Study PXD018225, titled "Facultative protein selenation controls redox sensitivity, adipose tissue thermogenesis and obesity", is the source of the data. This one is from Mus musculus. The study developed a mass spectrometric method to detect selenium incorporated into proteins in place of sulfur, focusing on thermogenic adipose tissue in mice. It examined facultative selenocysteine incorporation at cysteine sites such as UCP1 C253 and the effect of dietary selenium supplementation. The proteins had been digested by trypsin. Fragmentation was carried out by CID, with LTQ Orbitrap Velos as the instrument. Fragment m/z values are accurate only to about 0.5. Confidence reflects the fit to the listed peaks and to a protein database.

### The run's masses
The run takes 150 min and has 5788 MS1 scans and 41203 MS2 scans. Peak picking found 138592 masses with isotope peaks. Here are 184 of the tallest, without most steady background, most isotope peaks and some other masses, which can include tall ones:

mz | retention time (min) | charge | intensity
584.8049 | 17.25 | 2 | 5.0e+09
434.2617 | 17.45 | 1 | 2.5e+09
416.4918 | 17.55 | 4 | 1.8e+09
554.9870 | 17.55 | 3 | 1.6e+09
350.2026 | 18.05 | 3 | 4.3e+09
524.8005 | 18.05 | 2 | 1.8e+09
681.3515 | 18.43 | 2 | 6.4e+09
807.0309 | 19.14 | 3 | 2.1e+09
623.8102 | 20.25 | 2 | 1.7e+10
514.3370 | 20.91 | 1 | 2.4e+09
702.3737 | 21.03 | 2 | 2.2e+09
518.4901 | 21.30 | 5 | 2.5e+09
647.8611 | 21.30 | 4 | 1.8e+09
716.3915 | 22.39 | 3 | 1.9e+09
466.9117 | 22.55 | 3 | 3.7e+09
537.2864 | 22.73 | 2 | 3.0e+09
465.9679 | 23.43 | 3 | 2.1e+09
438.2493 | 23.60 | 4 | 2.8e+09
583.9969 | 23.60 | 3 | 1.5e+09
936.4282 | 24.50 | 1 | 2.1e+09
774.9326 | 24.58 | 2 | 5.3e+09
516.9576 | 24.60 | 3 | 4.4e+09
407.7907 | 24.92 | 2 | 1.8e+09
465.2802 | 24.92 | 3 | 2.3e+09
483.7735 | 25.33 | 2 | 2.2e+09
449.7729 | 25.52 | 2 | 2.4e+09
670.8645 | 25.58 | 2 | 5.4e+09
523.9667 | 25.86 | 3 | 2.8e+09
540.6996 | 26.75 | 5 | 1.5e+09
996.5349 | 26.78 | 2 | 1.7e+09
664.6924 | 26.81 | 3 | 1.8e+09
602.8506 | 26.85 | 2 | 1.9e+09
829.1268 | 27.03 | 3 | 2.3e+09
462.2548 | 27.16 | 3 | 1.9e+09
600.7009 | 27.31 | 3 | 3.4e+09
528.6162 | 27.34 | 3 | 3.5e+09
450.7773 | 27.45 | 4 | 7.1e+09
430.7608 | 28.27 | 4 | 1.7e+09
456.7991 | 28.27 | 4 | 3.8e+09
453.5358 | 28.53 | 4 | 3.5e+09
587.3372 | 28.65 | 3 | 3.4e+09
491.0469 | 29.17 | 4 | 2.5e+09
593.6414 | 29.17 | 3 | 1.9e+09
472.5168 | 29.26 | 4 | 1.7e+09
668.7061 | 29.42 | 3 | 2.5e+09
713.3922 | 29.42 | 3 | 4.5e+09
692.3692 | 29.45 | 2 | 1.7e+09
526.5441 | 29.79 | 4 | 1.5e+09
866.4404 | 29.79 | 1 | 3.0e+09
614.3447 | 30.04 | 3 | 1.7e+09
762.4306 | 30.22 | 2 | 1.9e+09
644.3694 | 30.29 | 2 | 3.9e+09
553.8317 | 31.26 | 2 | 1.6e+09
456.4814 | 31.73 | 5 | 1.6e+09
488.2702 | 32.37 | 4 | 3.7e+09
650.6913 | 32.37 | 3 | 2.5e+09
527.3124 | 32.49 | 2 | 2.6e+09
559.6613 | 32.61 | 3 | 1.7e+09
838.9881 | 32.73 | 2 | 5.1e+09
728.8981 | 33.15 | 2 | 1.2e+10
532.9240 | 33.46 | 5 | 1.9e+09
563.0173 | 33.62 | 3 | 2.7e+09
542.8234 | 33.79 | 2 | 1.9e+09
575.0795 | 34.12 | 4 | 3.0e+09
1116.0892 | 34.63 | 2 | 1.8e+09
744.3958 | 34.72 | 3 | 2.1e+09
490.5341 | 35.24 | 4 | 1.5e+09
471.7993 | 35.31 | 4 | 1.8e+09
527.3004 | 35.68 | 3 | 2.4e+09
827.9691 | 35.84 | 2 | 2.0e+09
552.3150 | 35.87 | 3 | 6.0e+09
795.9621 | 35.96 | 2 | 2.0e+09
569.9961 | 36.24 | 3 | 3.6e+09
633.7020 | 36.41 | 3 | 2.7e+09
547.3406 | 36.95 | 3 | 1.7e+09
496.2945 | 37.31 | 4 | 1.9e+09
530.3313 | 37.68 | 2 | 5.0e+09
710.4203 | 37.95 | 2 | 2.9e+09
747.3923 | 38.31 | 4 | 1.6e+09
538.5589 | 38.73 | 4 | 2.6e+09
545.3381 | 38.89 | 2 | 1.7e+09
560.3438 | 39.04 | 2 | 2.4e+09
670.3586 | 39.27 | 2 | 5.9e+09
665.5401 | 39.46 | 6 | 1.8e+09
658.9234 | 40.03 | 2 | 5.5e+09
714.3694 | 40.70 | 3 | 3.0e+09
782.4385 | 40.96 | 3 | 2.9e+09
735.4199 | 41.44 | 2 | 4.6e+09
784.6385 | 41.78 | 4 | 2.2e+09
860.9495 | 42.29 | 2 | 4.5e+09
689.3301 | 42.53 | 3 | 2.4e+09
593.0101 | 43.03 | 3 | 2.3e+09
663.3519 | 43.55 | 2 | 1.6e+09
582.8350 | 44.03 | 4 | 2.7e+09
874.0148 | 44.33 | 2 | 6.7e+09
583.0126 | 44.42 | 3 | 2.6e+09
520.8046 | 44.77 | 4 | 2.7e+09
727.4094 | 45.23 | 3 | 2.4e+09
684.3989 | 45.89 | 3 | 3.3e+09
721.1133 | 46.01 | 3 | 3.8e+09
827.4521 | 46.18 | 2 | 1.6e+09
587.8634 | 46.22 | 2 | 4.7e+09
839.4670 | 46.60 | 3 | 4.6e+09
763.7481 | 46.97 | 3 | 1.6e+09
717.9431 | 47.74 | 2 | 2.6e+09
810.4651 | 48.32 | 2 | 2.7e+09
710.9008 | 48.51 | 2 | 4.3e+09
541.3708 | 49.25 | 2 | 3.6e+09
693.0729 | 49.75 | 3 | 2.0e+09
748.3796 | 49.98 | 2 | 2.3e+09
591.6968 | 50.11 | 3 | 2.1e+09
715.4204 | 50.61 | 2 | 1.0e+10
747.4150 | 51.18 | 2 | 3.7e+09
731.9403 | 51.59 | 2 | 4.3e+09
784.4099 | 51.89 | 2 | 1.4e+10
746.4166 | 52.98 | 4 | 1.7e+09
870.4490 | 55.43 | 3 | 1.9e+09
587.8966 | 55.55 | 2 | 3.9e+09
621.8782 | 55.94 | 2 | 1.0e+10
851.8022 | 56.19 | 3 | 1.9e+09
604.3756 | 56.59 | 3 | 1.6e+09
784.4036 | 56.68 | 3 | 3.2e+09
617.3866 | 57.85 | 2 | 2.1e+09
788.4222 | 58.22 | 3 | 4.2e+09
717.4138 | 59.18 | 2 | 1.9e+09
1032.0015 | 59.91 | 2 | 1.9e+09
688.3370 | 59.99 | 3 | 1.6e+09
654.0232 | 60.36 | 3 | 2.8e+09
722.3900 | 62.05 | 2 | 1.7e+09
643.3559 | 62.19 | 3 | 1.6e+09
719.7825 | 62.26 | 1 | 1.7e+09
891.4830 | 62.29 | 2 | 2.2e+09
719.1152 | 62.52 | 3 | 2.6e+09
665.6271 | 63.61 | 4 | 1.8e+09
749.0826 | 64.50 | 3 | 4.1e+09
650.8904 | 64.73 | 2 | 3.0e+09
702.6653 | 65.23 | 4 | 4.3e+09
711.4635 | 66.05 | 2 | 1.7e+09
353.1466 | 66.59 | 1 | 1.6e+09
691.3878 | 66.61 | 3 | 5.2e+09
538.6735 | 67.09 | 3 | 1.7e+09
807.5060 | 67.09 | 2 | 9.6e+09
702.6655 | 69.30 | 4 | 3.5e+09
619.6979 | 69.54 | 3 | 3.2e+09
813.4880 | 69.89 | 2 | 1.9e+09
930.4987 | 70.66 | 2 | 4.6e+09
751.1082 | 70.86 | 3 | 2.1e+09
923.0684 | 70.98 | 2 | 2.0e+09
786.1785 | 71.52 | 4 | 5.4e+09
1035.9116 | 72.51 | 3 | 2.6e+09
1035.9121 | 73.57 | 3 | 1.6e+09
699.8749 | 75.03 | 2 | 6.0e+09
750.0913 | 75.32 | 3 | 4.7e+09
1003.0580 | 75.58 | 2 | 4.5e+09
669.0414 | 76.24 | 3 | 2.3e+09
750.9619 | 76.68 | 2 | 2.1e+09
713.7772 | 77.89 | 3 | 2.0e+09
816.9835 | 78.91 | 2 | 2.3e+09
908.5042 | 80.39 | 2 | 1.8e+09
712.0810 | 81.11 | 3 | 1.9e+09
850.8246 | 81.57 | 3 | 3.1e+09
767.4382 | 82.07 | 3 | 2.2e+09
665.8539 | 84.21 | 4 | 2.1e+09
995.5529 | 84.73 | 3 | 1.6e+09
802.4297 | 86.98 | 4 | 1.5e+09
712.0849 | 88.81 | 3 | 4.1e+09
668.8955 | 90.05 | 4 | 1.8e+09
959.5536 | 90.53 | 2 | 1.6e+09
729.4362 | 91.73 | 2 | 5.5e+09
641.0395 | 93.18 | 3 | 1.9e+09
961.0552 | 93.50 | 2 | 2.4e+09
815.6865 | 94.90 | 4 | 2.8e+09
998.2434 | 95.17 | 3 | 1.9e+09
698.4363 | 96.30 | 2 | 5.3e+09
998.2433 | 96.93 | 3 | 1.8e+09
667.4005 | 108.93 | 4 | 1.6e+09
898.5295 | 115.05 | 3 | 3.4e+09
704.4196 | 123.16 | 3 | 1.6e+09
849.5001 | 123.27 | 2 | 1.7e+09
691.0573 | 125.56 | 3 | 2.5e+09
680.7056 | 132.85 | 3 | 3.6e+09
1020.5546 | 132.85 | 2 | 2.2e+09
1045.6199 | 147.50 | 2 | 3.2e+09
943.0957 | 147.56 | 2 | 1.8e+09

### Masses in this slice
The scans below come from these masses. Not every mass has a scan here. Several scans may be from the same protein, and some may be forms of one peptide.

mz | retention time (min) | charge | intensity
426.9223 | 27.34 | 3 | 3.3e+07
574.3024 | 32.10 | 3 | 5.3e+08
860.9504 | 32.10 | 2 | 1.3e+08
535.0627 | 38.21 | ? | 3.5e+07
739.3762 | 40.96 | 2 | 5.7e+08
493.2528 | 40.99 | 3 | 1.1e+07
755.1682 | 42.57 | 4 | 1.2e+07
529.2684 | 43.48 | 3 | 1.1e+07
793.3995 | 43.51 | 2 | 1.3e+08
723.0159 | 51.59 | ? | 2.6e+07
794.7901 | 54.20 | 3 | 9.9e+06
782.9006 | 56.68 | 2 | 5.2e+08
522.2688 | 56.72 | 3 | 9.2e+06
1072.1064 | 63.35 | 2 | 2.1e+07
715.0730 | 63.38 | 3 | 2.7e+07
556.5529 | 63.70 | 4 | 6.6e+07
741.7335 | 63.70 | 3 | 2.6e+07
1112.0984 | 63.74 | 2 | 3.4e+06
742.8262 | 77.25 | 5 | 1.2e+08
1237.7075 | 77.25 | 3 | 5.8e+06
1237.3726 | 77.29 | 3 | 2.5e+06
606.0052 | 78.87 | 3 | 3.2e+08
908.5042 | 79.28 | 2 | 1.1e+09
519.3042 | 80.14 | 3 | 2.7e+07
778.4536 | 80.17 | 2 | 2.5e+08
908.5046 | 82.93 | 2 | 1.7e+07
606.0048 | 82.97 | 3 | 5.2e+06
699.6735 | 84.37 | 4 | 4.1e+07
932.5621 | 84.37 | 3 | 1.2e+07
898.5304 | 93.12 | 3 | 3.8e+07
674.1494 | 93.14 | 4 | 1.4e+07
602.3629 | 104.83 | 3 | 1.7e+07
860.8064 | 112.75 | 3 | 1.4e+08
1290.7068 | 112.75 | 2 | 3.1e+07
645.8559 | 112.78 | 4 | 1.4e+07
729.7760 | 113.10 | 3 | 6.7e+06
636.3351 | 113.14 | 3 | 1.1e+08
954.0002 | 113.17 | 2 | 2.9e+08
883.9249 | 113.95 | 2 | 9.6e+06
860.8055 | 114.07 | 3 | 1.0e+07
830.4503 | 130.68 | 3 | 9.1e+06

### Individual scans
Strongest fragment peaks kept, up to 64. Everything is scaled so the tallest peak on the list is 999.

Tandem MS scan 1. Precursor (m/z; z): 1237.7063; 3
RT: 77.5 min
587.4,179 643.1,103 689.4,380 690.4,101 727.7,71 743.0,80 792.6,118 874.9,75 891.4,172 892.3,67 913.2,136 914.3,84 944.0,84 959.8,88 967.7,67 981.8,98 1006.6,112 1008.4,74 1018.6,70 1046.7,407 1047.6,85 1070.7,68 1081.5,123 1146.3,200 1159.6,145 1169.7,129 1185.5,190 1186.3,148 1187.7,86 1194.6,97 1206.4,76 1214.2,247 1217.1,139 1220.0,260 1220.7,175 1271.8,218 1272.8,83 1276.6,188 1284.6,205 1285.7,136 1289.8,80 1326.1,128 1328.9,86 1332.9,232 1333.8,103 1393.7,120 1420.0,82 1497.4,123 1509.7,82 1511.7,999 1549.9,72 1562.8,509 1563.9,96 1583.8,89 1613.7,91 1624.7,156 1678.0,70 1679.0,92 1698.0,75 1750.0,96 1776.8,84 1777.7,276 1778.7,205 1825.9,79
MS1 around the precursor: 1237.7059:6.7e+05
Fragment matches:
m/z 689.4: y4
m/z 1046.7: y5
m/z 1159.6: y6
m/z 1272.8: y7
m/z 1420.0: y8
m/z 1678.0: y10
m/z 874.9: y11^2+
m/z 944.0: y12^2+
m/z 1214.2: y17^2+
m/z 1271.8: y18^2+
m/z 1393.7: y20^2+
m/z 1562.8: y23^2+
m/z 587.4: b1
m/z 1169.7: b6
m/z 1284.6: b7
m/z 643.1: b7^2+
m/z 1583.8: b10
m/z 792.6: b10^2+
m/z 1825.9: b12
m/z 1220.0: b17^2+
m/z 1276.6: b18^2+
m/z 1511.7: b20^2+
m/z 1679.0: b11-H2O
m/z 690.4: y4 M+1
m/z 1047.6: y5 M+1
m/z 1285.7: b7 M+1
Peptide: [+229.1629]-K[+229.1629]PLQEDDVAEIQ[+0.9840]HAEEFLIK[+229.1629]PESK[+229.1629]
Reliability: tentative, 55%
Competing matches: [+229.1629]-K[+229.1629]PLQEDDVAEIQHAEEFLIK[+229.1629]PESK[+229.1629] selected as M+1 (doubtful, 35%)
Either deamidation, or the instrument picked a heavier isotope.

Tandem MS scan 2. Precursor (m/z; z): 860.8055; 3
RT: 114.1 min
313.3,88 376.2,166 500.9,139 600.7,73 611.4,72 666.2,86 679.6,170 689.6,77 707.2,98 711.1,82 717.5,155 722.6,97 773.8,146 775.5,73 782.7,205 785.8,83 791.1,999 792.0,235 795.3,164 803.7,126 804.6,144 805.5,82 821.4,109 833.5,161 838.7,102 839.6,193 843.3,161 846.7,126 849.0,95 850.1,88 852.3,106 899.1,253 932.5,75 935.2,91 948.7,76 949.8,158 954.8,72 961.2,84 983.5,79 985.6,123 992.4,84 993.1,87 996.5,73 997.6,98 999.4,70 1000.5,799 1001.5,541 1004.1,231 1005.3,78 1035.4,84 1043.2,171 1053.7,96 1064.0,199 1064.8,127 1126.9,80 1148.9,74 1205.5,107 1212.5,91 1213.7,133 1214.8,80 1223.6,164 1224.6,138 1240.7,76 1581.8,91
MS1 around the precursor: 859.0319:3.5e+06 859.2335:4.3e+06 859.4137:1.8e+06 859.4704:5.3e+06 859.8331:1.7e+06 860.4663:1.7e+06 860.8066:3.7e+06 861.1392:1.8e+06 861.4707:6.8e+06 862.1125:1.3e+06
Fragment matches:
m/z 376.2: y1
m/z 717.5: y3
m/z 846.7: y4
m/z 1000.5: y6
m/z 500.9: y6^2+
m/z 679.6: y7^2+
m/z 949.8: y12^2+
m/z 985.6: y13^2+
m/z 1035.4: y14^2+
m/z 611.4: b5
m/z 996.5: b9
m/z 1223.6: b11
m/z 791.1: b12^2+
m/z 839.6: b13^2+
m/z 932.5: b15^2+
m/z 983.5: y6-NH3
m/z 1001.5: y6 M+1
m/z 1224.6: b11 M+1
Peptide: [+42.0106]-AC[+125.0477]GLVASNLNLK[+229.1629]PGEC[+125.0477]LK[+229.1629]
Reliability: confident, 99%

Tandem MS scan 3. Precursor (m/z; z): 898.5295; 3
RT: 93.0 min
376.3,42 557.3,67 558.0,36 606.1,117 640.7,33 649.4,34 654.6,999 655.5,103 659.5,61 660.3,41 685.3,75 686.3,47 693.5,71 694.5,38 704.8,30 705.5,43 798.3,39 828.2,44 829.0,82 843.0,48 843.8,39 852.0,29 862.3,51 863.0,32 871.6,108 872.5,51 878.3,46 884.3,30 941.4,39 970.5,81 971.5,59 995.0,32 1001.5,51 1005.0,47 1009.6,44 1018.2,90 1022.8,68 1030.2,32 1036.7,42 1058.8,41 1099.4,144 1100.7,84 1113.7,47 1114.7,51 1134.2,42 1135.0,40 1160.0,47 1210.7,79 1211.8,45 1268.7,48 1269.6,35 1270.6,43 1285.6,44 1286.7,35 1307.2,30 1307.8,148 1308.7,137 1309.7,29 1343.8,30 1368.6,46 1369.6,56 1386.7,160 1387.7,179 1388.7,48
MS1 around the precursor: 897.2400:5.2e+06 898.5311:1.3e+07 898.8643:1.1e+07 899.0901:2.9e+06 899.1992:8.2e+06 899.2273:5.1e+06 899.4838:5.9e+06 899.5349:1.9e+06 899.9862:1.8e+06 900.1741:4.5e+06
Fragment matches:
m/z 376.3: y1
m/z 659.5: y4
m/z 1113.7: y6
m/z 1210.7: y7
m/z 606.1: y7^2+
m/z 1307.8: y8
m/z 654.6: y8^2+
m/z 685.3: b4
m/z 871.6: b5
m/z 970.5: b6
m/z 1099.4: b7
m/z 1285.6: b8
m/z 1386.7: b9
m/z 1018.2: b13^2+
m/z 872.5: b5 M+1
m/z 971.5: b6 M+1
m/z 1211.8: y7 M+1
m/z 1286.7: b8 M+1
m/z 1308.7: y8 M+1
Peptide: [+229.1629]-DNLLWVEWTPPPK[+229.1629]PVSK[+229.1629]
Reliability: confident, 99%

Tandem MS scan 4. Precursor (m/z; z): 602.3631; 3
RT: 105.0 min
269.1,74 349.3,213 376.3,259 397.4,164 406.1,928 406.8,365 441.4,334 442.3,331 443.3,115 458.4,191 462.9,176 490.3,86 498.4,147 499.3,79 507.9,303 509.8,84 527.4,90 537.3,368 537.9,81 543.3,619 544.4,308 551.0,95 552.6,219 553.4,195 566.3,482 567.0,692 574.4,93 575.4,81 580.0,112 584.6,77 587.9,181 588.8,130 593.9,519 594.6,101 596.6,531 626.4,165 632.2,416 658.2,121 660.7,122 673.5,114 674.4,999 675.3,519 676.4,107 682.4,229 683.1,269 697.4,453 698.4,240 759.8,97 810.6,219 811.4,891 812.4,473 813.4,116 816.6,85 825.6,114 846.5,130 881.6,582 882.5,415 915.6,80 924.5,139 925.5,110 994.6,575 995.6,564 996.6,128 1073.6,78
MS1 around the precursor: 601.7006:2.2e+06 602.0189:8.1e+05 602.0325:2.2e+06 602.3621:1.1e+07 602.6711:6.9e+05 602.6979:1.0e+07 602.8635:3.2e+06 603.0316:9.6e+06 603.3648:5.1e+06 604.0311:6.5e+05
Fragment matches:
m/z 442.3: y4
m/z 543.3: y5
m/z 674.4: y6
m/z 811.4: y7
m/z 406.1: y7^2+
m/z 924.5: y8
m/z 462.9: y8^2+
m/z 498.4: y9^2+
m/z 527.4: b3
m/z 626.4: b4
m/z 697.4: b5
m/z 810.6: b6
m/z 881.6: b7
m/z 441.4: b7^2+
m/z 994.6: b8
m/z 566.3: b9^2+
m/z 632.2: b10^2+
m/z 682.4: b11^2+
m/z 673.5: b11-H2O^2+
m/z 596.6: precursor-H2O^3+
m/z 443.3: y4 M+1
m/z 675.3: y6 M+1
m/z 698.4: b5 M+1
m/z 812.4: y7 M+1
m/z 882.5: b7 M+1
Peptide: [+229.1629]-PSLVALALHMTPGLR
Reliability: confident, 99%

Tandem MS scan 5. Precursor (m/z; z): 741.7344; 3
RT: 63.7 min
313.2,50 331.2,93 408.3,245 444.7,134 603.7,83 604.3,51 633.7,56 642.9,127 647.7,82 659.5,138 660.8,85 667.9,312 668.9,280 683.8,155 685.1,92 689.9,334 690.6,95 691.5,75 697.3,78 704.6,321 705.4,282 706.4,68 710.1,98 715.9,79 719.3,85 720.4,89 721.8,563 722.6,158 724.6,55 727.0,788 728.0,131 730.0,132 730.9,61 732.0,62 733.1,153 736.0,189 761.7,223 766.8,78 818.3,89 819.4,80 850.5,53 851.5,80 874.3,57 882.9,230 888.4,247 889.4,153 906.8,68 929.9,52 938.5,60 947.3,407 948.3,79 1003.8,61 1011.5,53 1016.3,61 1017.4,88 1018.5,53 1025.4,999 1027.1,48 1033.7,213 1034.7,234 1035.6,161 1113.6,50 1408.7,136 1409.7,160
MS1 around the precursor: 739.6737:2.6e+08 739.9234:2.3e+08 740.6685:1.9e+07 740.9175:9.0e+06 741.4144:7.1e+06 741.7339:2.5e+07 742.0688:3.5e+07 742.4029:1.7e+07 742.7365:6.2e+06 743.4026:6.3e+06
Fragment matches:
m/z 331.2: y2
m/z 408.3: y6^2+
m/z 603.7: y9^2+
m/z 667.9: y10^2+
m/z 888.4: b3
m/z 444.7: b3^2+
m/z 1017.4: b4
m/z 647.7: b6^2+
m/z 1408.7: b7
m/z 704.6: b7^2+
m/z 761.7: b8^2+
m/z 818.3: b9^2+
m/z 882.9: b10^2+
m/z 947.3: b11^2+
m/z 1025.4: b12^2+
m/z 683.8: b12^3+
m/z 313.2: y2-H2O
m/z 659.5: y10-H2O^2+
m/z 736.0: precursor-H2O^3+
m/z 889.4: b3 M+1
m/z 1018.5: b4 M+1
Peptide: [+229.1629]-K[+229.1629]WDEFEDLLEERR
Reliability: confident, 99%

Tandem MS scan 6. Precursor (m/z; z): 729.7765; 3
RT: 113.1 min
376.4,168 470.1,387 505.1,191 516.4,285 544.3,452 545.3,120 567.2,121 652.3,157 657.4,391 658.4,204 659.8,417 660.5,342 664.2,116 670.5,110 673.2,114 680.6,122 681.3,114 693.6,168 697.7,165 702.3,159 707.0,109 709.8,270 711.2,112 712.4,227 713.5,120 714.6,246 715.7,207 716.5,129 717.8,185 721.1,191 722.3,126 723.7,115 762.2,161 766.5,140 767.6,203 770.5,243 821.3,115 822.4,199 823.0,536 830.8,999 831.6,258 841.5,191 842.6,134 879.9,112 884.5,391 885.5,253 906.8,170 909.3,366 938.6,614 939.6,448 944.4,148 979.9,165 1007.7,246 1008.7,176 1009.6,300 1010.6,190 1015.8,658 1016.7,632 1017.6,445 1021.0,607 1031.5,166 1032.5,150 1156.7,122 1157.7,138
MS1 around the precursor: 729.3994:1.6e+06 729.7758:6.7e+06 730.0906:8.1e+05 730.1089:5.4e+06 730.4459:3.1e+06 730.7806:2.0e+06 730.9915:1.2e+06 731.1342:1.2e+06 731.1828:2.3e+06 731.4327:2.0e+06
Fragment matches:
m/z 841.5: y5
m/z 938.6: y6
m/z 470.1: y6^2+
m/z 1009.6: y7
m/z 1156.7: y8
m/z 652.3: y9^2+
m/z 822.4: y12^2+
m/z 544.3: b3
m/z 657.4: b4
m/z 770.5: b5
m/z 884.5: b6
m/z 1031.5: b7
m/z 516.4: b7^2+
m/z 909.3: b12^2+
m/z 545.3: b3 M+1
m/z 658.4: b4 M+1
m/z 842.6: y5 M+1
m/z 885.5: b6 M+1
m/z 939.6: y6 M+1
m/z 1010.6: y7 M+1
Peptide: [+229.1629]-AQDIINFFAPLK[+229.1629]PVR
Reliability: confident, 99%

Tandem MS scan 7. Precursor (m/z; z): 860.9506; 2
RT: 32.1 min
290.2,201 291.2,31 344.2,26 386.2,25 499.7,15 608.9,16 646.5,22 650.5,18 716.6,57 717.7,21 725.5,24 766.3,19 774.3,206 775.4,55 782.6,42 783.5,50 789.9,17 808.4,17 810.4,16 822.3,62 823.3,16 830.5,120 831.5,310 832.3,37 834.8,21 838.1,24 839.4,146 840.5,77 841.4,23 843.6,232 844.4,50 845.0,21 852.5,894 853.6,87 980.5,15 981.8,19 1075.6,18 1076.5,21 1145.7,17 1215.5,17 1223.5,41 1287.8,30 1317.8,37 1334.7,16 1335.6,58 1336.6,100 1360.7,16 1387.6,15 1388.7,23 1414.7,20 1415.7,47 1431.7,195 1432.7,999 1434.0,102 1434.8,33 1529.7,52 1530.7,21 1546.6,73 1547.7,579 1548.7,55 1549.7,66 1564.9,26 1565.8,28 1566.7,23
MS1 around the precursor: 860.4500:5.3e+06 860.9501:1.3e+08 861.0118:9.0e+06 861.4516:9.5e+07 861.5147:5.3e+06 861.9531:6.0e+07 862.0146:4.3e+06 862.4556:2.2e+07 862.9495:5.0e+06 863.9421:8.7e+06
Fragment matches:
m/z 290.2: y2
m/z 1335.6: y11
m/z 386.2: b1
m/z 646.5: b3
m/z 1431.7: b10
m/z 1546.6: b11
m/z 774.3: b11^2+
m/z 1317.8: y11-H2O
m/z 980.5: b6-NH3
m/z 1414.7: b10-NH3
m/z 1529.7: b11-NH3
m/z 1530.7: b11-NH3 M+1
Peptide: [+229.1629]-RLFYSTFATDDR
Reliability: confident, 99%

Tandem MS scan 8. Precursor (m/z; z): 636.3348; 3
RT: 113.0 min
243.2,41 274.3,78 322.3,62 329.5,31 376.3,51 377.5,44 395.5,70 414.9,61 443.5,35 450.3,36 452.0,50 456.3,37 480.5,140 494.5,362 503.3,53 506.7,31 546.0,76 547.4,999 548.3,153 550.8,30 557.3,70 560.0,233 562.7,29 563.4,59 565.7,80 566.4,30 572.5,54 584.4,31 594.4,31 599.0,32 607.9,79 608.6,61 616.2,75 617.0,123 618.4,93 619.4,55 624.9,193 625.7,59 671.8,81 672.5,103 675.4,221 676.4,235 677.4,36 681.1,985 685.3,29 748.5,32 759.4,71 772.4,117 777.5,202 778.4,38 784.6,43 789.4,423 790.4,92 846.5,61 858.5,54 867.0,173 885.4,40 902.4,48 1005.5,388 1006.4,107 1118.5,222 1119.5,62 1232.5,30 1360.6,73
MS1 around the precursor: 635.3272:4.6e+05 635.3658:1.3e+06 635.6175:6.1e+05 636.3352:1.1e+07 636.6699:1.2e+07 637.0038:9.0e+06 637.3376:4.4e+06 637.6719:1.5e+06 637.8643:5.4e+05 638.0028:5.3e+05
Fragment matches:
m/z 322.3: y2
m/z 450.3: y3
m/z 547.4: y4
m/z 274.3: y4^2+
m/z 675.4: y5
m/z 789.4: y6
m/z 395.5: y6^2+
m/z 902.4: y7
m/z 452.0: y7^2+
m/z 565.7: y8^2+
m/z 616.2: y9^2+
m/z 563.4: b2
m/z 676.4: b3
m/z 777.5: b4
m/z 1005.5: b5
m/z 1118.5: b6
m/z 560.0: b6^2+
m/z 1232.5: b7
m/z 617.0: b7^2+
m/z 1360.6: b8
m/z 681.1: b8^2+
m/z 867.0: b11^2+
m/z 772.4: y6-NH3
m/z 759.4: b4-H2O
m/z 550.8: b6-H2O^2+
m/z 671.8: b8-H2O^2+
m/z 548.3: y4 M+1
m/z 677.4: b3 M+1
m/z 778.4: b4 M+1
m/z 790.4: y6 M+1
m/z 1006.4: b5 M+1
m/z 1119.5: b6 M+1
Peptide: [+229.1629]-WFLTC[+125.0477]INQPQFR
Reliability: confident, 99%

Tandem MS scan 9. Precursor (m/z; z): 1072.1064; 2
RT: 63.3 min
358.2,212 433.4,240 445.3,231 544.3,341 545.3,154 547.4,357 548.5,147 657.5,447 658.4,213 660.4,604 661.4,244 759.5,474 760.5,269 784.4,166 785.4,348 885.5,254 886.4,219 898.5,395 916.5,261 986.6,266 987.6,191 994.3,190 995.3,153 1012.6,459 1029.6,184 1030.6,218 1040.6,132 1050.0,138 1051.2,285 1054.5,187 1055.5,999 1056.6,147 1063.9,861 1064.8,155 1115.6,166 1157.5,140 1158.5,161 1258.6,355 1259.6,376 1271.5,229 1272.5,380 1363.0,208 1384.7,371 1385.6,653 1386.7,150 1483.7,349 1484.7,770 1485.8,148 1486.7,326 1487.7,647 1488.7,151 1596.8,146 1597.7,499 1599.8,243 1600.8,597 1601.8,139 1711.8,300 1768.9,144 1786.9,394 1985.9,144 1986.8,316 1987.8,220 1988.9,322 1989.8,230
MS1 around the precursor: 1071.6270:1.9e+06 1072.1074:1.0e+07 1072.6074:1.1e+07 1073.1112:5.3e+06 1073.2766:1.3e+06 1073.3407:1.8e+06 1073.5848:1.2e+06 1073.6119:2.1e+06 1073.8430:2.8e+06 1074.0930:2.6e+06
Fragment matches:
m/z 433.4: y2
m/z 547.4: y3
m/z 660.4: y4
m/z 759.5: y5
m/z 986.6: y7
m/z 1258.6: y10
m/z 1486.7: y11
m/z 1599.8: y12
m/z 358.2: b1
m/z 445.3: b2
m/z 544.3: b3
m/z 657.5: b4
m/z 885.5: b5
m/z 1029.6: b7
m/z 1157.5: b8
m/z 1271.5: b9
m/z 1384.7: b10
m/z 1483.7: b11
m/z 1596.8: b12
m/z 1768.9: y14-NH3
m/z 545.3: b3 M+1
m/z 548.5: y3 M+1
m/z 658.4: b4 M+1
m/z 661.4: y4 M+1
m/z 760.5: y5 M+1
m/z 987.6: y7 M+1
Peptide: [+229.1629]-QSVLC[+125.0477]GSQNIVLNGK[+229.1629]
Reliability: confident, 99%

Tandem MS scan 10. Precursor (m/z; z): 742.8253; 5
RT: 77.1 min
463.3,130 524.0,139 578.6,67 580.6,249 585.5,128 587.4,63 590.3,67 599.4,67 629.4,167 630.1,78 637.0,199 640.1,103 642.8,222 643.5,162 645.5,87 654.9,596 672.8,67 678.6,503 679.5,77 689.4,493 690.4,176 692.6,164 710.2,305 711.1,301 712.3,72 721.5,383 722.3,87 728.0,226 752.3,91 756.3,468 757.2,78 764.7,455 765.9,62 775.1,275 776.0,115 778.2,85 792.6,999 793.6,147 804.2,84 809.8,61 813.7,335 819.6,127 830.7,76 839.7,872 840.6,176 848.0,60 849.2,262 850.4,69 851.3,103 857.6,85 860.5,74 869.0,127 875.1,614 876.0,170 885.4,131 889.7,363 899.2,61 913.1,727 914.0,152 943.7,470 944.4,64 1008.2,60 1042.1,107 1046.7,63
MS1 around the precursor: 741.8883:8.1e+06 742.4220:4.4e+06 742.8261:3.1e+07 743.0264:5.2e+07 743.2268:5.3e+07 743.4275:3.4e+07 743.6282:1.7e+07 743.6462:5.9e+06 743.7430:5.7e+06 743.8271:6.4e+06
Fragment matches:
m/z 463.3: y2
m/z 689.4: y4
m/z 1046.7: y5
m/z 524.0: y5^2+
m/z 580.6: y6^2+
m/z 637.0: y7^2+
m/z 775.1: y9^2+
m/z 839.7: y10^2+
m/z 875.1: y11^2+
m/z 943.7: y12^2+
m/z 1042.1: y23^3+
m/z 587.4: b1
m/z 585.5: b6^2+
m/z 642.8: b7^2+
m/z 692.6: b8^2+
m/z 728.0: b9^2+
m/z 792.6: b10^2+
m/z 849.2: b11^2+
m/z 913.1: b12^2+
m/z 654.9: b13^3+
m/z 678.6: b14^3+
m/z 721.5: b15^3+
m/z 764.7: b16^3+
m/z 813.7: b17^3+
m/z 851.3: b18^3+
m/z 690.4: y4 M+1
Peptide: [+229.1629]-K[+229.1629]PLQEDDVAEIQHAEEFLIK[+229.1629]PESK[+229.1629]
Reliability: confident, 99%

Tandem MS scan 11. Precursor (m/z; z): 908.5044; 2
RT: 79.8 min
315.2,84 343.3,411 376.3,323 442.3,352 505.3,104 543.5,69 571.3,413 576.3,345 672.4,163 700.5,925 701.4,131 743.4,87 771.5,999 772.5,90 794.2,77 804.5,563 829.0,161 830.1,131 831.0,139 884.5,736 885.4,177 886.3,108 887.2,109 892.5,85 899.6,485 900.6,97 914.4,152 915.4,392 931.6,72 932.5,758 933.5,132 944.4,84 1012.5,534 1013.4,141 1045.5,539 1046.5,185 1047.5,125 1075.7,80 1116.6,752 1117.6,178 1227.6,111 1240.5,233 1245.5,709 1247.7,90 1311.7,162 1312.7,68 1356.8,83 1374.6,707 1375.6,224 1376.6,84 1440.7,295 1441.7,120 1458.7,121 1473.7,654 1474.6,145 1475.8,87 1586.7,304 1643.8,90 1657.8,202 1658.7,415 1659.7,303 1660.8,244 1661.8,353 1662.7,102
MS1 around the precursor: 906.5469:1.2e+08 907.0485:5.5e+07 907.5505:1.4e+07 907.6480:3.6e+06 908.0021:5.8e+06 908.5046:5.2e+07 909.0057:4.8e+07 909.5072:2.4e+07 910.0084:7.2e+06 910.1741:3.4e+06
Fragment matches:
m/z 376.3: y1
m/z 505.3: y2
m/z 576.3: y3
m/z 804.5: y4
m/z 932.5: y5
m/z 1045.5: y6
m/z 1116.6: y7
m/z 1245.5: y8
m/z 1374.6: y9
m/z 1473.7: y10
m/z 343.3: b1
m/z 442.3: b2
m/z 571.3: b3
m/z 700.5: b4
m/z 771.5: b5
m/z 884.5: b6
m/z 1012.5: b7
m/z 1240.5: b8
m/z 1311.7: b9
m/z 1440.7: b10
m/z 914.4: y5-H2O
m/z 915.4: y5-NH3
m/z 1227.6: y8-H2O
m/z 315.2: a1
m/z 543.5: a3
m/z 672.4: a4
m/z 743.4: a5
m/z 899.6: precursor-H2O^2+
m/z 701.4: b4 M+1
m/z 772.5: b5 M+1
m/z 885.4: b6 M+1
m/z 933.5: y5 M+1
m/z 1013.4: b7 M+1
m/z 1046.5: y6 M+1
m/z 1117.6: y7 M+1
m/z 1312.7: b9 M+1
m/z 1375.6: y9 M+1
m/z 1441.7: b10 M+1
m/z 1474.6: y10 M+1
Peptide: [+229.1629]-LVEEAIQC[+125.0477]AEK[+229.1629]
Reliability: confident, 99%

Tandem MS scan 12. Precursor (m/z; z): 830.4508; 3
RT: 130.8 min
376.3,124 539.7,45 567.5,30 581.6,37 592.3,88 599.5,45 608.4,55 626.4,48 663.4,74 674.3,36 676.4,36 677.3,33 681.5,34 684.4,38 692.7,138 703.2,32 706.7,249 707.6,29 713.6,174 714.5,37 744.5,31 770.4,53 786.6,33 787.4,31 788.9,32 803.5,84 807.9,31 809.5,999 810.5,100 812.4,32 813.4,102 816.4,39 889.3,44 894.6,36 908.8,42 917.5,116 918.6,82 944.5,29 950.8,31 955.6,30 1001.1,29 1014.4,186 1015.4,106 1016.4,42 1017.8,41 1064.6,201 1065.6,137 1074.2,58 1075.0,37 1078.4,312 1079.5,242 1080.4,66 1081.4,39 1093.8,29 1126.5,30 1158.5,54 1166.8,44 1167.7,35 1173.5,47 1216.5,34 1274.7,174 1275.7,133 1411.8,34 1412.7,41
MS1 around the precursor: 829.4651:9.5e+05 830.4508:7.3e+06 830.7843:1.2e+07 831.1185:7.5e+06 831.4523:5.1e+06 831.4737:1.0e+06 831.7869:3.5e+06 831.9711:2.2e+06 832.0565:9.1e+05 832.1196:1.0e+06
Fragment matches:
m/z 1078.4: y9
m/z 539.7: y9^2+
m/z 713.6: y12^2+
m/z 1074.2: y19^2+
m/z 626.4: b4
m/z 770.4: b6
m/z 917.5: b7
m/z 1064.6: b8
m/z 1274.7: b10
m/z 1411.8: b11
m/z 706.7: b11^2+
m/z 1001.1: b16^2+
m/z 816.4: y7-H2O
m/z 918.6: b7 M+1
m/z 1065.6: b8 M+1
m/z 1079.5: y9 M+1
m/z 1275.7: b10 M+1
Peptide: [+229.1629]-LLGLSGFFPLHPM[+15.9949]MITNAER
Reliability: tentative, 55%
Competing matches: [+229.1629]-LLGLSGFFPLHPMM[+15.9949]ITNAER (tentative, 40%)
Too few site-determining ions to place the modification firmly.

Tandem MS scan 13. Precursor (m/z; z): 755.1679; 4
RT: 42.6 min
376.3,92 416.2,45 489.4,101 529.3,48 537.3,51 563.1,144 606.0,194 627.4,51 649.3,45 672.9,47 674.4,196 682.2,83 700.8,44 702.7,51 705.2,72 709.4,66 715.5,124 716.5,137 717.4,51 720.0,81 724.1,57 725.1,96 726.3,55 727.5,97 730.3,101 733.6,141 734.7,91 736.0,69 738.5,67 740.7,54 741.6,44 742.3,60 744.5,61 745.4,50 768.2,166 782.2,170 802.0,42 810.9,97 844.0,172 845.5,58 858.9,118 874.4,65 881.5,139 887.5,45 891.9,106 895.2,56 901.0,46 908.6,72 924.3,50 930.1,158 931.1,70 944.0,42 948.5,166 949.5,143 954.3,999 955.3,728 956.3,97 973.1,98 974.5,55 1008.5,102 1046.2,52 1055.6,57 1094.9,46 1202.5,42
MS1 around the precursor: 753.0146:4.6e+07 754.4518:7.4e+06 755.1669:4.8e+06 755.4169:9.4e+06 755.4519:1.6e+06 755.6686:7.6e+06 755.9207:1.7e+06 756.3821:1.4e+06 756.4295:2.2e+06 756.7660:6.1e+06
Fragment matches:
m/z 376.3: y1
m/z 489.4: y2
m/z 716.5: y4
m/z 845.5: y5
m/z 744.5: y8^2+
m/z 563.1: y10^3+
m/z 908.6: y11^2+
m/z 973.1: y12^2+
m/z 1008.5: y13^2+
m/z 715.5: y14^3+
m/z 782.2: y16^3+
m/z 858.9: y18^3+
m/z 891.9: y19^3+
m/z 674.4: b4
m/z 874.4: b6
m/z 1202.5: b9
m/z 730.3: b11^2+
m/z 682.2: b14^3+
m/z 810.9: b17^3+
m/z 727.5: b5-H2O
m/z 1055.6: b8-H2O
m/z 844.0: y10^2+ or b18^3+
m/z 717.4: y4 M+1
Peptide: [+229.1629]-DVTEAEQAEEQAK[+229.1629]REEQVIK[+229.1629]
Reliability: confident, 99%

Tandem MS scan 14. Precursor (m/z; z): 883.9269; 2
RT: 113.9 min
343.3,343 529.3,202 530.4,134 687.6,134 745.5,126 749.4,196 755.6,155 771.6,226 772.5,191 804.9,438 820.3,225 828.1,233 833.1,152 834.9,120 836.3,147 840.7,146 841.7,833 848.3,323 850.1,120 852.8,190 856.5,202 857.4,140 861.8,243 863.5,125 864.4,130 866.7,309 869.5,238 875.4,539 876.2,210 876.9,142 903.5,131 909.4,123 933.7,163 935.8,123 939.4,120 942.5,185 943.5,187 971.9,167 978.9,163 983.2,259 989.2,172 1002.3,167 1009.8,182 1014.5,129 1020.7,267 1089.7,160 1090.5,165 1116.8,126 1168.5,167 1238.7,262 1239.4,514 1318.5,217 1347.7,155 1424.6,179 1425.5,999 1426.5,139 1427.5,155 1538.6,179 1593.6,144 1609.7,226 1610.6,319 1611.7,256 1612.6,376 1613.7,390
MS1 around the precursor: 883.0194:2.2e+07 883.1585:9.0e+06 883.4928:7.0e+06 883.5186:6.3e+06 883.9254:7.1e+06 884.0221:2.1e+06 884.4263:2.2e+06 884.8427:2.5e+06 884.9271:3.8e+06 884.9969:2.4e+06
Fragment matches:
m/z 939.4: y6
m/z 1238.7: y8
m/z 1424.6: y9
m/z 343.3: b1
m/z 529.3: b2
m/z 942.5: b5
m/z 1089.7: b6
Peptide: [+229.1629]-LWAC[+125.0477]NFC[+125.0477]FQR
Reliability: fairly confident, 90%

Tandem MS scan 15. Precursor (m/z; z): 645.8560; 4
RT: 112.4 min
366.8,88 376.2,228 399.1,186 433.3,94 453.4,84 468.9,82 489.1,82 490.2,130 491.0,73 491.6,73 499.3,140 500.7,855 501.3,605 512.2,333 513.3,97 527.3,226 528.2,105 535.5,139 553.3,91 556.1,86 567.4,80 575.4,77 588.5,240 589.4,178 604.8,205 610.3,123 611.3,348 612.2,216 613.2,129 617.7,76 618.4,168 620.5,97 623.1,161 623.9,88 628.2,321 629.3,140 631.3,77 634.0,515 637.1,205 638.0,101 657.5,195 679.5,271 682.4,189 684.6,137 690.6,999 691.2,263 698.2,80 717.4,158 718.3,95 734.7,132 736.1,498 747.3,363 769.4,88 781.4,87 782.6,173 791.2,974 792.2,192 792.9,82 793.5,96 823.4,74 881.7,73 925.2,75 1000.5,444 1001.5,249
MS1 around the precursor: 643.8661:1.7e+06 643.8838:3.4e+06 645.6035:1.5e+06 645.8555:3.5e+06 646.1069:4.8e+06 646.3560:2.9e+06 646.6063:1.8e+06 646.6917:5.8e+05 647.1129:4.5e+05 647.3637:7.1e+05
Same neutral mass as scan 2, in a different charge state, but 2 min earlier. The peaks in common include that scan's b5, b12^2+, y1, y3, y6, y6^2+ and y7^2+.
Fragment matches:
m/z 376.2: y1
m/z 717.4: y3
m/z 1000.5: y6
m/z 500.7: y6^2+
m/z 679.5: y7^2+
m/z 736.1: y8^2+
m/z 792.9: y9^2+
m/z 634.0: y12^3+
m/z 690.6: y14^3+
m/z 747.3: y16^3+
m/z 823.4: y17^3+
m/z 399.1: b3
m/z 512.2: b4
m/z 611.3: b5
m/z 769.4: b7
m/z 791.2: b12^2+
m/z 513.3: b4 M+1
m/z 718.3: y3 M+1
m/z 1001.5: y6 M+1
Peptide: [+42.0106]-AC[+125.0477]GLVASNLNLK[+229.1629]PGEC[+125.0477]LK[+229.1629]
Reliability: confident, 99%

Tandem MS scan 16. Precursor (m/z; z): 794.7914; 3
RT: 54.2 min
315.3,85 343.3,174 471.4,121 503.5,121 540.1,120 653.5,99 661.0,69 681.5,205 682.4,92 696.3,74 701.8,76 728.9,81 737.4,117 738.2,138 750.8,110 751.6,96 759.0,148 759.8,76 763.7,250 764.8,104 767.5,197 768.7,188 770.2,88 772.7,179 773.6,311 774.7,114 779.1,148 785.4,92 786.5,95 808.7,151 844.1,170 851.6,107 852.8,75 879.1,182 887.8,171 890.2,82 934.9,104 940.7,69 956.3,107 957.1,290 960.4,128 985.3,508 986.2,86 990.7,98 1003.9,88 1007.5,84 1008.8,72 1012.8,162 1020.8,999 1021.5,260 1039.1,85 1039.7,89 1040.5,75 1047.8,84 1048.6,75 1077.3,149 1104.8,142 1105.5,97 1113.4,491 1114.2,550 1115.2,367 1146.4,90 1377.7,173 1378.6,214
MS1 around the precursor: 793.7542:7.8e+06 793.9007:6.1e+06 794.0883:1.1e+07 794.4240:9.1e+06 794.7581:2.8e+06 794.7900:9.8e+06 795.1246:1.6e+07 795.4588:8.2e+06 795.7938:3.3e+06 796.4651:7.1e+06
Fragment matches:
m/z 696.3: y6
m/z 1377.7: y15
m/z 851.6: y18^2+
m/z 985.3: y21^2+
m/z 1020.8: y22^2+
m/z 343.3: b1
m/z 471.4: b3
m/z 681.5: b5
m/z 503.5: b8^2+
m/z 701.8: b13^2+
m/z 737.4: b14^2+
m/z 808.7: b16^2+
m/z 844.1: b17^2+
m/z 887.8: b18^2+
m/z 1012.8: b20^2+
m/z 1104.8: b22^2+
m/z 1039.1: b21-H2O^2+
m/z 315.3: a1
m/z 653.5: a5
m/z 767.5: y7 or y16^2+
m/z 682.4: b5 M+1
Peptide: [+229.1629]-LAGPIPARPSAAAAAAASYSALR
Reliability: confident, 99%

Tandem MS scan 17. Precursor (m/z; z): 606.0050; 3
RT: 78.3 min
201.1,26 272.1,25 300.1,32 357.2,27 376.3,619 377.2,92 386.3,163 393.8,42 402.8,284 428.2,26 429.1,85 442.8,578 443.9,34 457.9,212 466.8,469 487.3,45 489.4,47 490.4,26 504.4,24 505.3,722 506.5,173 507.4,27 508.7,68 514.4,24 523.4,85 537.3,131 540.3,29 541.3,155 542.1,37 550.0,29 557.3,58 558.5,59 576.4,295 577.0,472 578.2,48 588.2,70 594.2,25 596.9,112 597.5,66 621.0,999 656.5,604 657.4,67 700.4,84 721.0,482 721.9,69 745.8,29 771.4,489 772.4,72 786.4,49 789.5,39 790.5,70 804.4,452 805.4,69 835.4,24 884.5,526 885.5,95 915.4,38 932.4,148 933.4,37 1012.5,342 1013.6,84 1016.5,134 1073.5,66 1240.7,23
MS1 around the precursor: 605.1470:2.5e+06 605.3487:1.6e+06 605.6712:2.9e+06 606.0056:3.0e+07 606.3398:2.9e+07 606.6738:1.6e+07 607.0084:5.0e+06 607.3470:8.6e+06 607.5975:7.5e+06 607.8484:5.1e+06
Same neutral mass as scan 11, at another charge, but 2 min earlier. Shared peaks include that scan's b6, b7, b8, y1, y2, y3, y4 and y5.
Fragment matches:
m/z 376.3: y1
m/z 505.3: y2
m/z 576.4: y3
m/z 804.4: y4
m/z 402.8: y4^2+
m/z 932.4: y5
m/z 466.8: y5^2+
m/z 523.4: y6^2+
m/z 700.4: b4
m/z 771.4: b5
m/z 386.3: b5^2+
m/z 884.5: b6
m/z 442.8: b6^2+
m/z 1012.5: b7
m/z 1240.7: b8
m/z 621.0: b8^2+
m/z 656.5: b9^2+
m/z 721.0: b10^2+
m/z 487.3: y2-H2O
m/z 786.4: y4-H2O
m/z 915.4: y5-NH3
m/z 457.9: y5-H2O^2+
m/z 377.2: y1 M+1
m/z 506.5: y2 M+1
m/z 772.4: b5 M+1
m/z 805.4: y4 M+1
m/z 885.5: b6 M+1
m/z 933.4: y5 M+1
m/z 1013.6: b7 M+1
Peptide: [+229.1629]-LVEEAIQC[+125.0477]AEK[+229.1629]
Reliability: confident, 99%

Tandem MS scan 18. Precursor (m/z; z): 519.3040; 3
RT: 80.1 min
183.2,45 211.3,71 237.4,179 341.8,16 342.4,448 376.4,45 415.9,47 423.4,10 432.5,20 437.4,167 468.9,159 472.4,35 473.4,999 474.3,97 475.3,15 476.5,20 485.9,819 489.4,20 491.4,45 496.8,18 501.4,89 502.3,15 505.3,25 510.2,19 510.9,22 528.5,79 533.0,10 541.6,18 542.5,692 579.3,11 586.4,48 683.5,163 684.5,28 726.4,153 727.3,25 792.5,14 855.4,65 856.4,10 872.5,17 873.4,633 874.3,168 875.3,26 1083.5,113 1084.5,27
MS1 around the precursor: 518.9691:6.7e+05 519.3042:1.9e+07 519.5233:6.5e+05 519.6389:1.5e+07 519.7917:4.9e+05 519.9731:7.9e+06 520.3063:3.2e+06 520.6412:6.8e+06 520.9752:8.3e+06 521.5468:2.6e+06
Fragment matches:
m/z 376.4: y1
m/z 473.4: y2
m/z 237.4: y2^2+
m/z 586.4: y3
m/z 683.5: y4
m/z 342.4: y4^2+
m/z 415.9: y5^2+
m/z 579.3: b3
m/z 726.4: b4
m/z 873.4: b5
m/z 437.4: b5^2+
m/z 485.9: b6^2+
m/z 1083.5: b7
m/z 542.5: b7^2+
m/z 855.4: b5-H2O
m/z 474.3: y2 M+1
m/z 684.5: y4 M+1
m/z 727.3: b4 M+1
m/z 856.4: b5-H2O M+1
m/z 874.3: b5 M+1
m/z 1084.5: b7 M+1
Peptide: [+229.1629]-YGEFFPLPK[+229.1629]
Reliability: confident, 99%

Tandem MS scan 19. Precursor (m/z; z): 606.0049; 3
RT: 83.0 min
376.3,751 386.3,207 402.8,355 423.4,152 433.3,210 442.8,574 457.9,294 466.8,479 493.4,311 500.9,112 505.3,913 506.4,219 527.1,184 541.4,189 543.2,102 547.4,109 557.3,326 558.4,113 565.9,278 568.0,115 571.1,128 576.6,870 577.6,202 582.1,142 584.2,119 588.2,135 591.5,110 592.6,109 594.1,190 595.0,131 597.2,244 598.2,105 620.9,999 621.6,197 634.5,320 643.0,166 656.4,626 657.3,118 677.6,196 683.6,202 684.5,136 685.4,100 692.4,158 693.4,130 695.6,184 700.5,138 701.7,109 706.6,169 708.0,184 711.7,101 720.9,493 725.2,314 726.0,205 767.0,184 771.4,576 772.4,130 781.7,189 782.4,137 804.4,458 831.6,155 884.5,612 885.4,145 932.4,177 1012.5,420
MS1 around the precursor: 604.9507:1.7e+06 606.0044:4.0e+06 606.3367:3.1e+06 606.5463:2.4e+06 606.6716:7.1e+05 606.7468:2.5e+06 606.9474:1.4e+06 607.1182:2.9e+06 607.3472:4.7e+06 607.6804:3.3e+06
The same precursor as scan 17, but 5 min later. Shared peaks include that scan's b9^2+, b10^2+, y1, y2, y4, y4^2+, y5 and y5^2+.
Fragment matches:
m/z 376.3: y1
m/z 505.3: y2
m/z 804.4: y4
m/z 402.8: y4^2+
m/z 932.4: y5
m/z 466.8: y5^2+
m/z 771.4: b5
m/z 386.3: b5^2+
m/z 884.5: b6
m/z 442.8: b6^2+
m/z 1012.5: b7
m/z 620.9: b8^2+
m/z 656.4: b9^2+
m/z 720.9: b10^2+
m/z 506.4: y2 M+1
m/z 772.4: b5 M+1
m/z 885.4: b6 M+1
Peptide: [+229.1629]-LVEEAIQC[+125.0477]AEK[+229.1629]
Reliability: confident, 99%

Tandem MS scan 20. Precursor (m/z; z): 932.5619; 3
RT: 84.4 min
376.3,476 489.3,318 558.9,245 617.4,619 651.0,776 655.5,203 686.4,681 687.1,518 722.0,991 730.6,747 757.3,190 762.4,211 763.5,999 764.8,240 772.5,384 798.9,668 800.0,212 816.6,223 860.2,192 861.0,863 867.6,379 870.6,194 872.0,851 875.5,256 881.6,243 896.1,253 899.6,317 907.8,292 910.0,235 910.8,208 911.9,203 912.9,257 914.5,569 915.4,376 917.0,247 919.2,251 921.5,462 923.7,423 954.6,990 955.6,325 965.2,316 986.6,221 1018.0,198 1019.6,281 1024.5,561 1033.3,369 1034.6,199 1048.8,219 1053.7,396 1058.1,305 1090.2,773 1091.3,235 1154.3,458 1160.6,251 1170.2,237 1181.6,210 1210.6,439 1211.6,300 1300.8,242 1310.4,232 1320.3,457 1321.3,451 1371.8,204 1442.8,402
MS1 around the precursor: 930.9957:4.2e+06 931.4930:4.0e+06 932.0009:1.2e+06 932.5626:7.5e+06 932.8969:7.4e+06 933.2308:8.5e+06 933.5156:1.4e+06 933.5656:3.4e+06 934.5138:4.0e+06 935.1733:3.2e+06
Fragment matches:
m/z 376.3: y1
m/z 489.3: y2
m/z 617.4: y3
m/z 730.6: y4
m/z 867.6: y5
m/z 954.6: y6
m/z 1053.7: y7
m/z 1181.6: y8
m/z 558.9: b6^2+
m/z 1300.8: b8
m/z 651.0: b8^2+
m/z 1371.8: b9
m/z 686.4: b9^2+
m/z 722.0: b10^2+
m/z 772.5: b11^2+
m/z 872.0: b13^2+
m/z 921.5: b14^2+
m/z 965.2: b15^2+
m/z 1090.2: b17^2+
m/z 1154.3: b18^2+
m/z 1210.6: b19^2+
m/z 896.1: y15-H2O^2+
m/z 955.6: y6 M+1
Peptide: [+229.1629]-AK[+229.1629]VTEELAAATAQVSHLQLK[+229.1629]
Reliability: confident, 99%

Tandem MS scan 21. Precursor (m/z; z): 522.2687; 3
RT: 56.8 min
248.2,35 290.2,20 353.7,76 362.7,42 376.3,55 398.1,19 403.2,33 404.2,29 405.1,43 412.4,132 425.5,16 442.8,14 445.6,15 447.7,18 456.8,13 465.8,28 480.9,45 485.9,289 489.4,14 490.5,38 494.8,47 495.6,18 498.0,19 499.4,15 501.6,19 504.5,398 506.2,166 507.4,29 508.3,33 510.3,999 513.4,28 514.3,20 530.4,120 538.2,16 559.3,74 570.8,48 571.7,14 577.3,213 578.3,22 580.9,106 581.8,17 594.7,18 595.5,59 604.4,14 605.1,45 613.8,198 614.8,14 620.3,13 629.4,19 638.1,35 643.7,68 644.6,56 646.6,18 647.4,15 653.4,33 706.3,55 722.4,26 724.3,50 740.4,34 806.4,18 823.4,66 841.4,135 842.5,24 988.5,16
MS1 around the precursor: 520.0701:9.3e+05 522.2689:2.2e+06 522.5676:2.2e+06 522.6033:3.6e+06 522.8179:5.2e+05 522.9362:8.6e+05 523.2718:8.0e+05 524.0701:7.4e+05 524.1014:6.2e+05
Fragment matches:
m/z 290.2: y2
m/z 405.1: y3
m/z 506.2: y4
m/z 577.3: y5
m/z 724.3: y6
m/z 362.7: y6^2+
m/z 653.4: b3
m/z 740.4: b4
m/z 841.4: b5
m/z 988.5: b6
m/z 494.8: b6^2+
m/z 530.4: b7^2+
m/z 580.9: b8^2+
m/z 559.3: y5-H2O
m/z 706.3: y6-H2O
m/z 722.4: b4-H2O
m/z 823.4: b5-H2O
m/z 412.4: b5-H2O^2+
m/z 485.9: b6-H2O^2+
m/z 507.4: y4 M+1
m/z 578.3: y5 M+1
m/z 842.5: b5 M+1
Peptide: [+229.1629]-LFYSTFATDDR
Reliability: confident, 99%

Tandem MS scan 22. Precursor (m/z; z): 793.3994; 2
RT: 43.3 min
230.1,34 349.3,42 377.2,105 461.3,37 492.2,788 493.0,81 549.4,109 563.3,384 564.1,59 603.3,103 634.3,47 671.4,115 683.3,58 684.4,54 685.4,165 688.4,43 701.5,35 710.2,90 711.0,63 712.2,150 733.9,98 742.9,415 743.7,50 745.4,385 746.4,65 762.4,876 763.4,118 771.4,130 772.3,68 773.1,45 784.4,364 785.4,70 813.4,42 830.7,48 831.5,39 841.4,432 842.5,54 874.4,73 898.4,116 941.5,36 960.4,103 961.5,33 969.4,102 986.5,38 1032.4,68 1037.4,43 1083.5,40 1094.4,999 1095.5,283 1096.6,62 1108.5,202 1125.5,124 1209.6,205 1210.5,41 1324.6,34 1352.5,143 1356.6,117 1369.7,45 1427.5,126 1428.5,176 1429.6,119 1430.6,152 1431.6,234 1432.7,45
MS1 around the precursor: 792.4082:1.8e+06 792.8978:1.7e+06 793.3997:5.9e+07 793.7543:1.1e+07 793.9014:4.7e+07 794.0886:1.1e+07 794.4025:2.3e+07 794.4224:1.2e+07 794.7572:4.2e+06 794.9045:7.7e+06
Fragment matches:
m/z 461.3: y4
m/z 688.4: y6
m/z 745.4: y7
m/z 874.4: y8
m/z 1037.4: y9
m/z 1094.4: y10
m/z 1209.6: y11
m/z 377.2: b1
m/z 492.2: b2
m/z 549.4: b3
m/z 712.2: b4
m/z 841.4: b5
m/z 898.4: b6
m/z 969.4: b7
m/z 1125.5: b8
m/z 563.3: b8^2+
m/z 1369.7: b10
m/z 685.4: b10^2+
m/z 733.9: b11^2+
m/z 1108.5: b8-NH3
m/z 1352.5: b10-NH3
m/z 349.3: a1
m/z 813.4: a5
m/z 941.5: a7
m/z 784.4: precursor-H2O^2+
m/z 493.0: b2 M+1
m/z 746.4: y7 M+1
m/z 842.5: b5 M+1
m/z 1095.5: y10 M+1
m/z 1210.5: y11 M+1
Peptide: [+229.1629]-FDGYEGARPFPT
Reliability: confident, 99%

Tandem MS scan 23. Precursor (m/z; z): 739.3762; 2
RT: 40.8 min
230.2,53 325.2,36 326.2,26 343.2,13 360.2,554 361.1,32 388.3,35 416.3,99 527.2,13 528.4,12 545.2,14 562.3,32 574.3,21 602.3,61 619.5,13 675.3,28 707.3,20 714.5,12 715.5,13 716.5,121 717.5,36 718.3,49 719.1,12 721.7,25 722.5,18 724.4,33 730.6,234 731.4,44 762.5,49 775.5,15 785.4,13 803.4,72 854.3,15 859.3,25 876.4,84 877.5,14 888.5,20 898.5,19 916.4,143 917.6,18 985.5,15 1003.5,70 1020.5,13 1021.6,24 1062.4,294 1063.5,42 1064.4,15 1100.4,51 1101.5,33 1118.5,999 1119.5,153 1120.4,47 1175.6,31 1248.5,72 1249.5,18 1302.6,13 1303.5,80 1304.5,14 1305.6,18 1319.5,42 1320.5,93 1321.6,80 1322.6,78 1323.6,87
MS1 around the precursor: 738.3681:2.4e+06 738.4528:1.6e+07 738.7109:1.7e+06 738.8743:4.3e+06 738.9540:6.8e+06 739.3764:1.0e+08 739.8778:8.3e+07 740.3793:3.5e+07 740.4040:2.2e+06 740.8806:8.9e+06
Fragment matches:
m/z 360.2: y3
m/z 562.3: y5
m/z 675.3: y6
m/z 876.4: y8
m/z 1062.4: y9
m/z 416.3: b1
m/z 602.3: b2
m/z 716.5: b3
m/z 803.4: b4
m/z 916.4: b5
m/z 1003.5: b6
m/z 1118.5: b7
m/z 1175.6: b8
m/z 1303.5: b9
m/z 859.3: y8-NH3
m/z 898.5: b5-H2O
m/z 985.5: b6-H2O
m/z 1100.4: b7-H2O
m/z 388.3: a1
m/z 574.3: a2
m/z 730.6: precursor-H2O^2+
m/z 361.1: y3 M+1
m/z 717.5: b3 M+1
m/z 877.5: y8 M+1
m/z 917.6: b5 M+1
m/z 1063.5: y9 M+1
m/z 1119.5: b7 M+1
m/z 1304.5: b9 M+1
Peptide: [+229.1629]-WWNSLSDGQR
Reliability: confident, 99%

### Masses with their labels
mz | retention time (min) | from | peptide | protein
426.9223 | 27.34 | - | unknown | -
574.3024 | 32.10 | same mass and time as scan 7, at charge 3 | [+229.1629]-RLFYSTFATDDR | Echs1
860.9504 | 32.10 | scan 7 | [+229.1629]-RLFYSTFATDDR | Echs1
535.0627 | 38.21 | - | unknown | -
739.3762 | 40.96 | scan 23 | [+229.1629]-WWNSLSDGQR | Parl
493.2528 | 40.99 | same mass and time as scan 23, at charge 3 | [+229.1629]-WWNSLSDGQR | Parl
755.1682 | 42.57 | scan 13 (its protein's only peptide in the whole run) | [+229.1629]-DVTEAEQAEEQAK[+229.1629]REEQVIK[+229.1629] | Tbl3 (rests on one peptide)
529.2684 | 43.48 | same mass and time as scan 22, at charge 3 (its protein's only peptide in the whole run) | [+229.1629]-FDGYEGARPFPT | Adrb3 (rests on one peptide)
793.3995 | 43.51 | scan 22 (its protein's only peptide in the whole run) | [+229.1629]-FDGYEGARPFPT | Adrb3 (rests on one peptide)
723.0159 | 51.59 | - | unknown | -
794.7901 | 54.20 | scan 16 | [+229.1629]-LAGPIPARPSAAAAAAASYSALR | Grsf1
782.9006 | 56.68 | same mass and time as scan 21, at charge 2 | [+229.1629]-LFYSTFATDDR | Echs1
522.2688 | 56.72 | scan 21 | [+229.1629]-LFYSTFATDDR | Echs1
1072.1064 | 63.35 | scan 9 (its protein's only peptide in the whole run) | [+229.1629]-QSVLC[+125.0477]GSQNIVLNGK[+229.1629] | Dctn5 (rests on one peptide)
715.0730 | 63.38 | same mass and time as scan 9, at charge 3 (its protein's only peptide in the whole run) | [+229.1629]-QSVLC[+125.0477]GSQNIVLNGK[+229.1629] | Dctn5 (rests on one peptide)
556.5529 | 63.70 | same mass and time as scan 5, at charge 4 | [+229.1629]-K[+229.1629]WDEFEDLLEERR | Gnpat
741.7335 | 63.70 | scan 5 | [+229.1629]-K[+229.1629]WDEFEDLLEERR | Gnpat
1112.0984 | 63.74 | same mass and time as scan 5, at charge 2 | [+229.1629]-K[+229.1629]WDEFEDLLEERR | Gnpat
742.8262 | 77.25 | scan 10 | [+229.1629]-K[+229.1629]PLQEDDVAEIQHAEEFLIK[+229.1629]PESK[+229.1629] | Dkc1
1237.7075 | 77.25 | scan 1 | [+229.1629]-K[+229.1629]PLQEDDVAEIQ[+0.9840]HAEEFLIK[+229.1629]PESK[+229.1629] (uncertain) | Dkc1
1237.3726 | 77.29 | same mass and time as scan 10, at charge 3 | [+229.1629]-K[+229.1629]PLQEDDVAEIQHAEEFLIK[+229.1629]PESK[+229.1629] | Dkc1
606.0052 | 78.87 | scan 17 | [+229.1629]-LVEEAIQC[+125.0477]AEK[+229.1629] | Echs1
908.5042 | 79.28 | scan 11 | [+229.1629]-LVEEAIQC[+125.0477]AEK[+229.1629] | Echs1
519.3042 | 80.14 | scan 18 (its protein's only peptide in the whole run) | [+229.1629]-YGEFFPLPK[+229.1629] | Wars2 (rests on one peptide)
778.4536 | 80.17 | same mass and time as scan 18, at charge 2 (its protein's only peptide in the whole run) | [+229.1629]-YGEFFPLPK[+229.1629] | Wars2 (rests on one peptide)
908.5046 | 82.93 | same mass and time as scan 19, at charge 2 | [+229.1629]-LVEEAIQC[+125.0477]AEK[+229.1629] | Echs1
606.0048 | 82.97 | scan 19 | [+229.1629]-LVEEAIQC[+125.0477]AEK[+229.1629] | Echs1
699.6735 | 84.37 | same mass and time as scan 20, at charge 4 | [+229.1629]-AK[+229.1629]VTEELAAATAQVSHLQLK[+229.1629] | Fkbp15
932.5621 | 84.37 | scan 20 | [+229.1629]-AK[+229.1629]VTEELAAATAQVSHLQLK[+229.1629] | Fkbp15
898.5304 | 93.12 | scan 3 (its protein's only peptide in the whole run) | [+229.1629]-DNLLWVEWTPPPK[+229.1629]PVSK[+229.1629] | Il6st (rests on one peptide)
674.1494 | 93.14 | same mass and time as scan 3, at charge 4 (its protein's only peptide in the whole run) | [+229.1629]-DNLLWVEWTPPPK[+229.1629]PVSK[+229.1629] | Il6st (rests on one peptide)
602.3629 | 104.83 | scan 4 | [+229.1629]-PSLVALALHMTPGLR | Gnpat
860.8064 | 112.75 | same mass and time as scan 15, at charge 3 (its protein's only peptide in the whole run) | [+42.0106]-AC[+125.0477]GLVASNLNLK[+229.1629]PGEC[+125.0477]LK[+229.1629] | Lgals1 (rests on one peptide)
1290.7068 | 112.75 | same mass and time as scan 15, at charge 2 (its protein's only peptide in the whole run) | [+42.0106]-AC[+125.0477]GLVASNLNLK[+229.1629]PGEC[+125.0477]LK[+229.1629] | Lgals1 (rests on one peptide)
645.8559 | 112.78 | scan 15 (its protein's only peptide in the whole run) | [+42.0106]-AC[+125.0477]GLVASNLNLK[+229.1629]PGEC[+125.0477]LK[+229.1629] | Lgals1 (rests on one peptide)
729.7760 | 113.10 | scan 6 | [+229.1629]-AQDIINFFAPLK[+229.1629]PVR | Grsf1
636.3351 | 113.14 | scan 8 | [+229.1629]-WFLTC[+125.0477]INQPQFR | Eef1g
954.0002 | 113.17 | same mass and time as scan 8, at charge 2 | [+229.1629]-WFLTC[+125.0477]INQPQFR | Eef1g
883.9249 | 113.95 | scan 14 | [+229.1629]-LWAC[+125.0477]NFC[+125.0477]FQR | Sec23b
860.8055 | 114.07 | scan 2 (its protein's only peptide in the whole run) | [+42.0106]-AC[+125.0477]GLVASNLNLK[+229.1629]PGEC[+125.0477]LK[+229.1629] | Lgals1 (rests on one peptide)
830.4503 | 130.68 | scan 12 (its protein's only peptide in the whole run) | [+229.1629]-LLGLSGFFPLHPM[+15.9949]MITNAER (site uncertain) | Mrps16 (rests on one peptide)

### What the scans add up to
- Scans 4 and 5: 2 peptides of Dihydroxyacetone phosphate acyltransferase (Gnpat, P98192). These scans cover residues 30-42 and 491-505 of its 678 residues.
- Scans 6 and 16: 2 peptides of G-rich sequence factor 1 (Grsf1, Q8C5Q4). These scans cover residues 76-98 and 413-427 of its 479 residues.
- Scans 7, 11, 17, 19 and 21: 3 peptides of Enoyl-CoA hydratase, mitochondrial (Echs1, Q8BH95). These scans cover residues 218-228 and 261-272 of its 290 residues.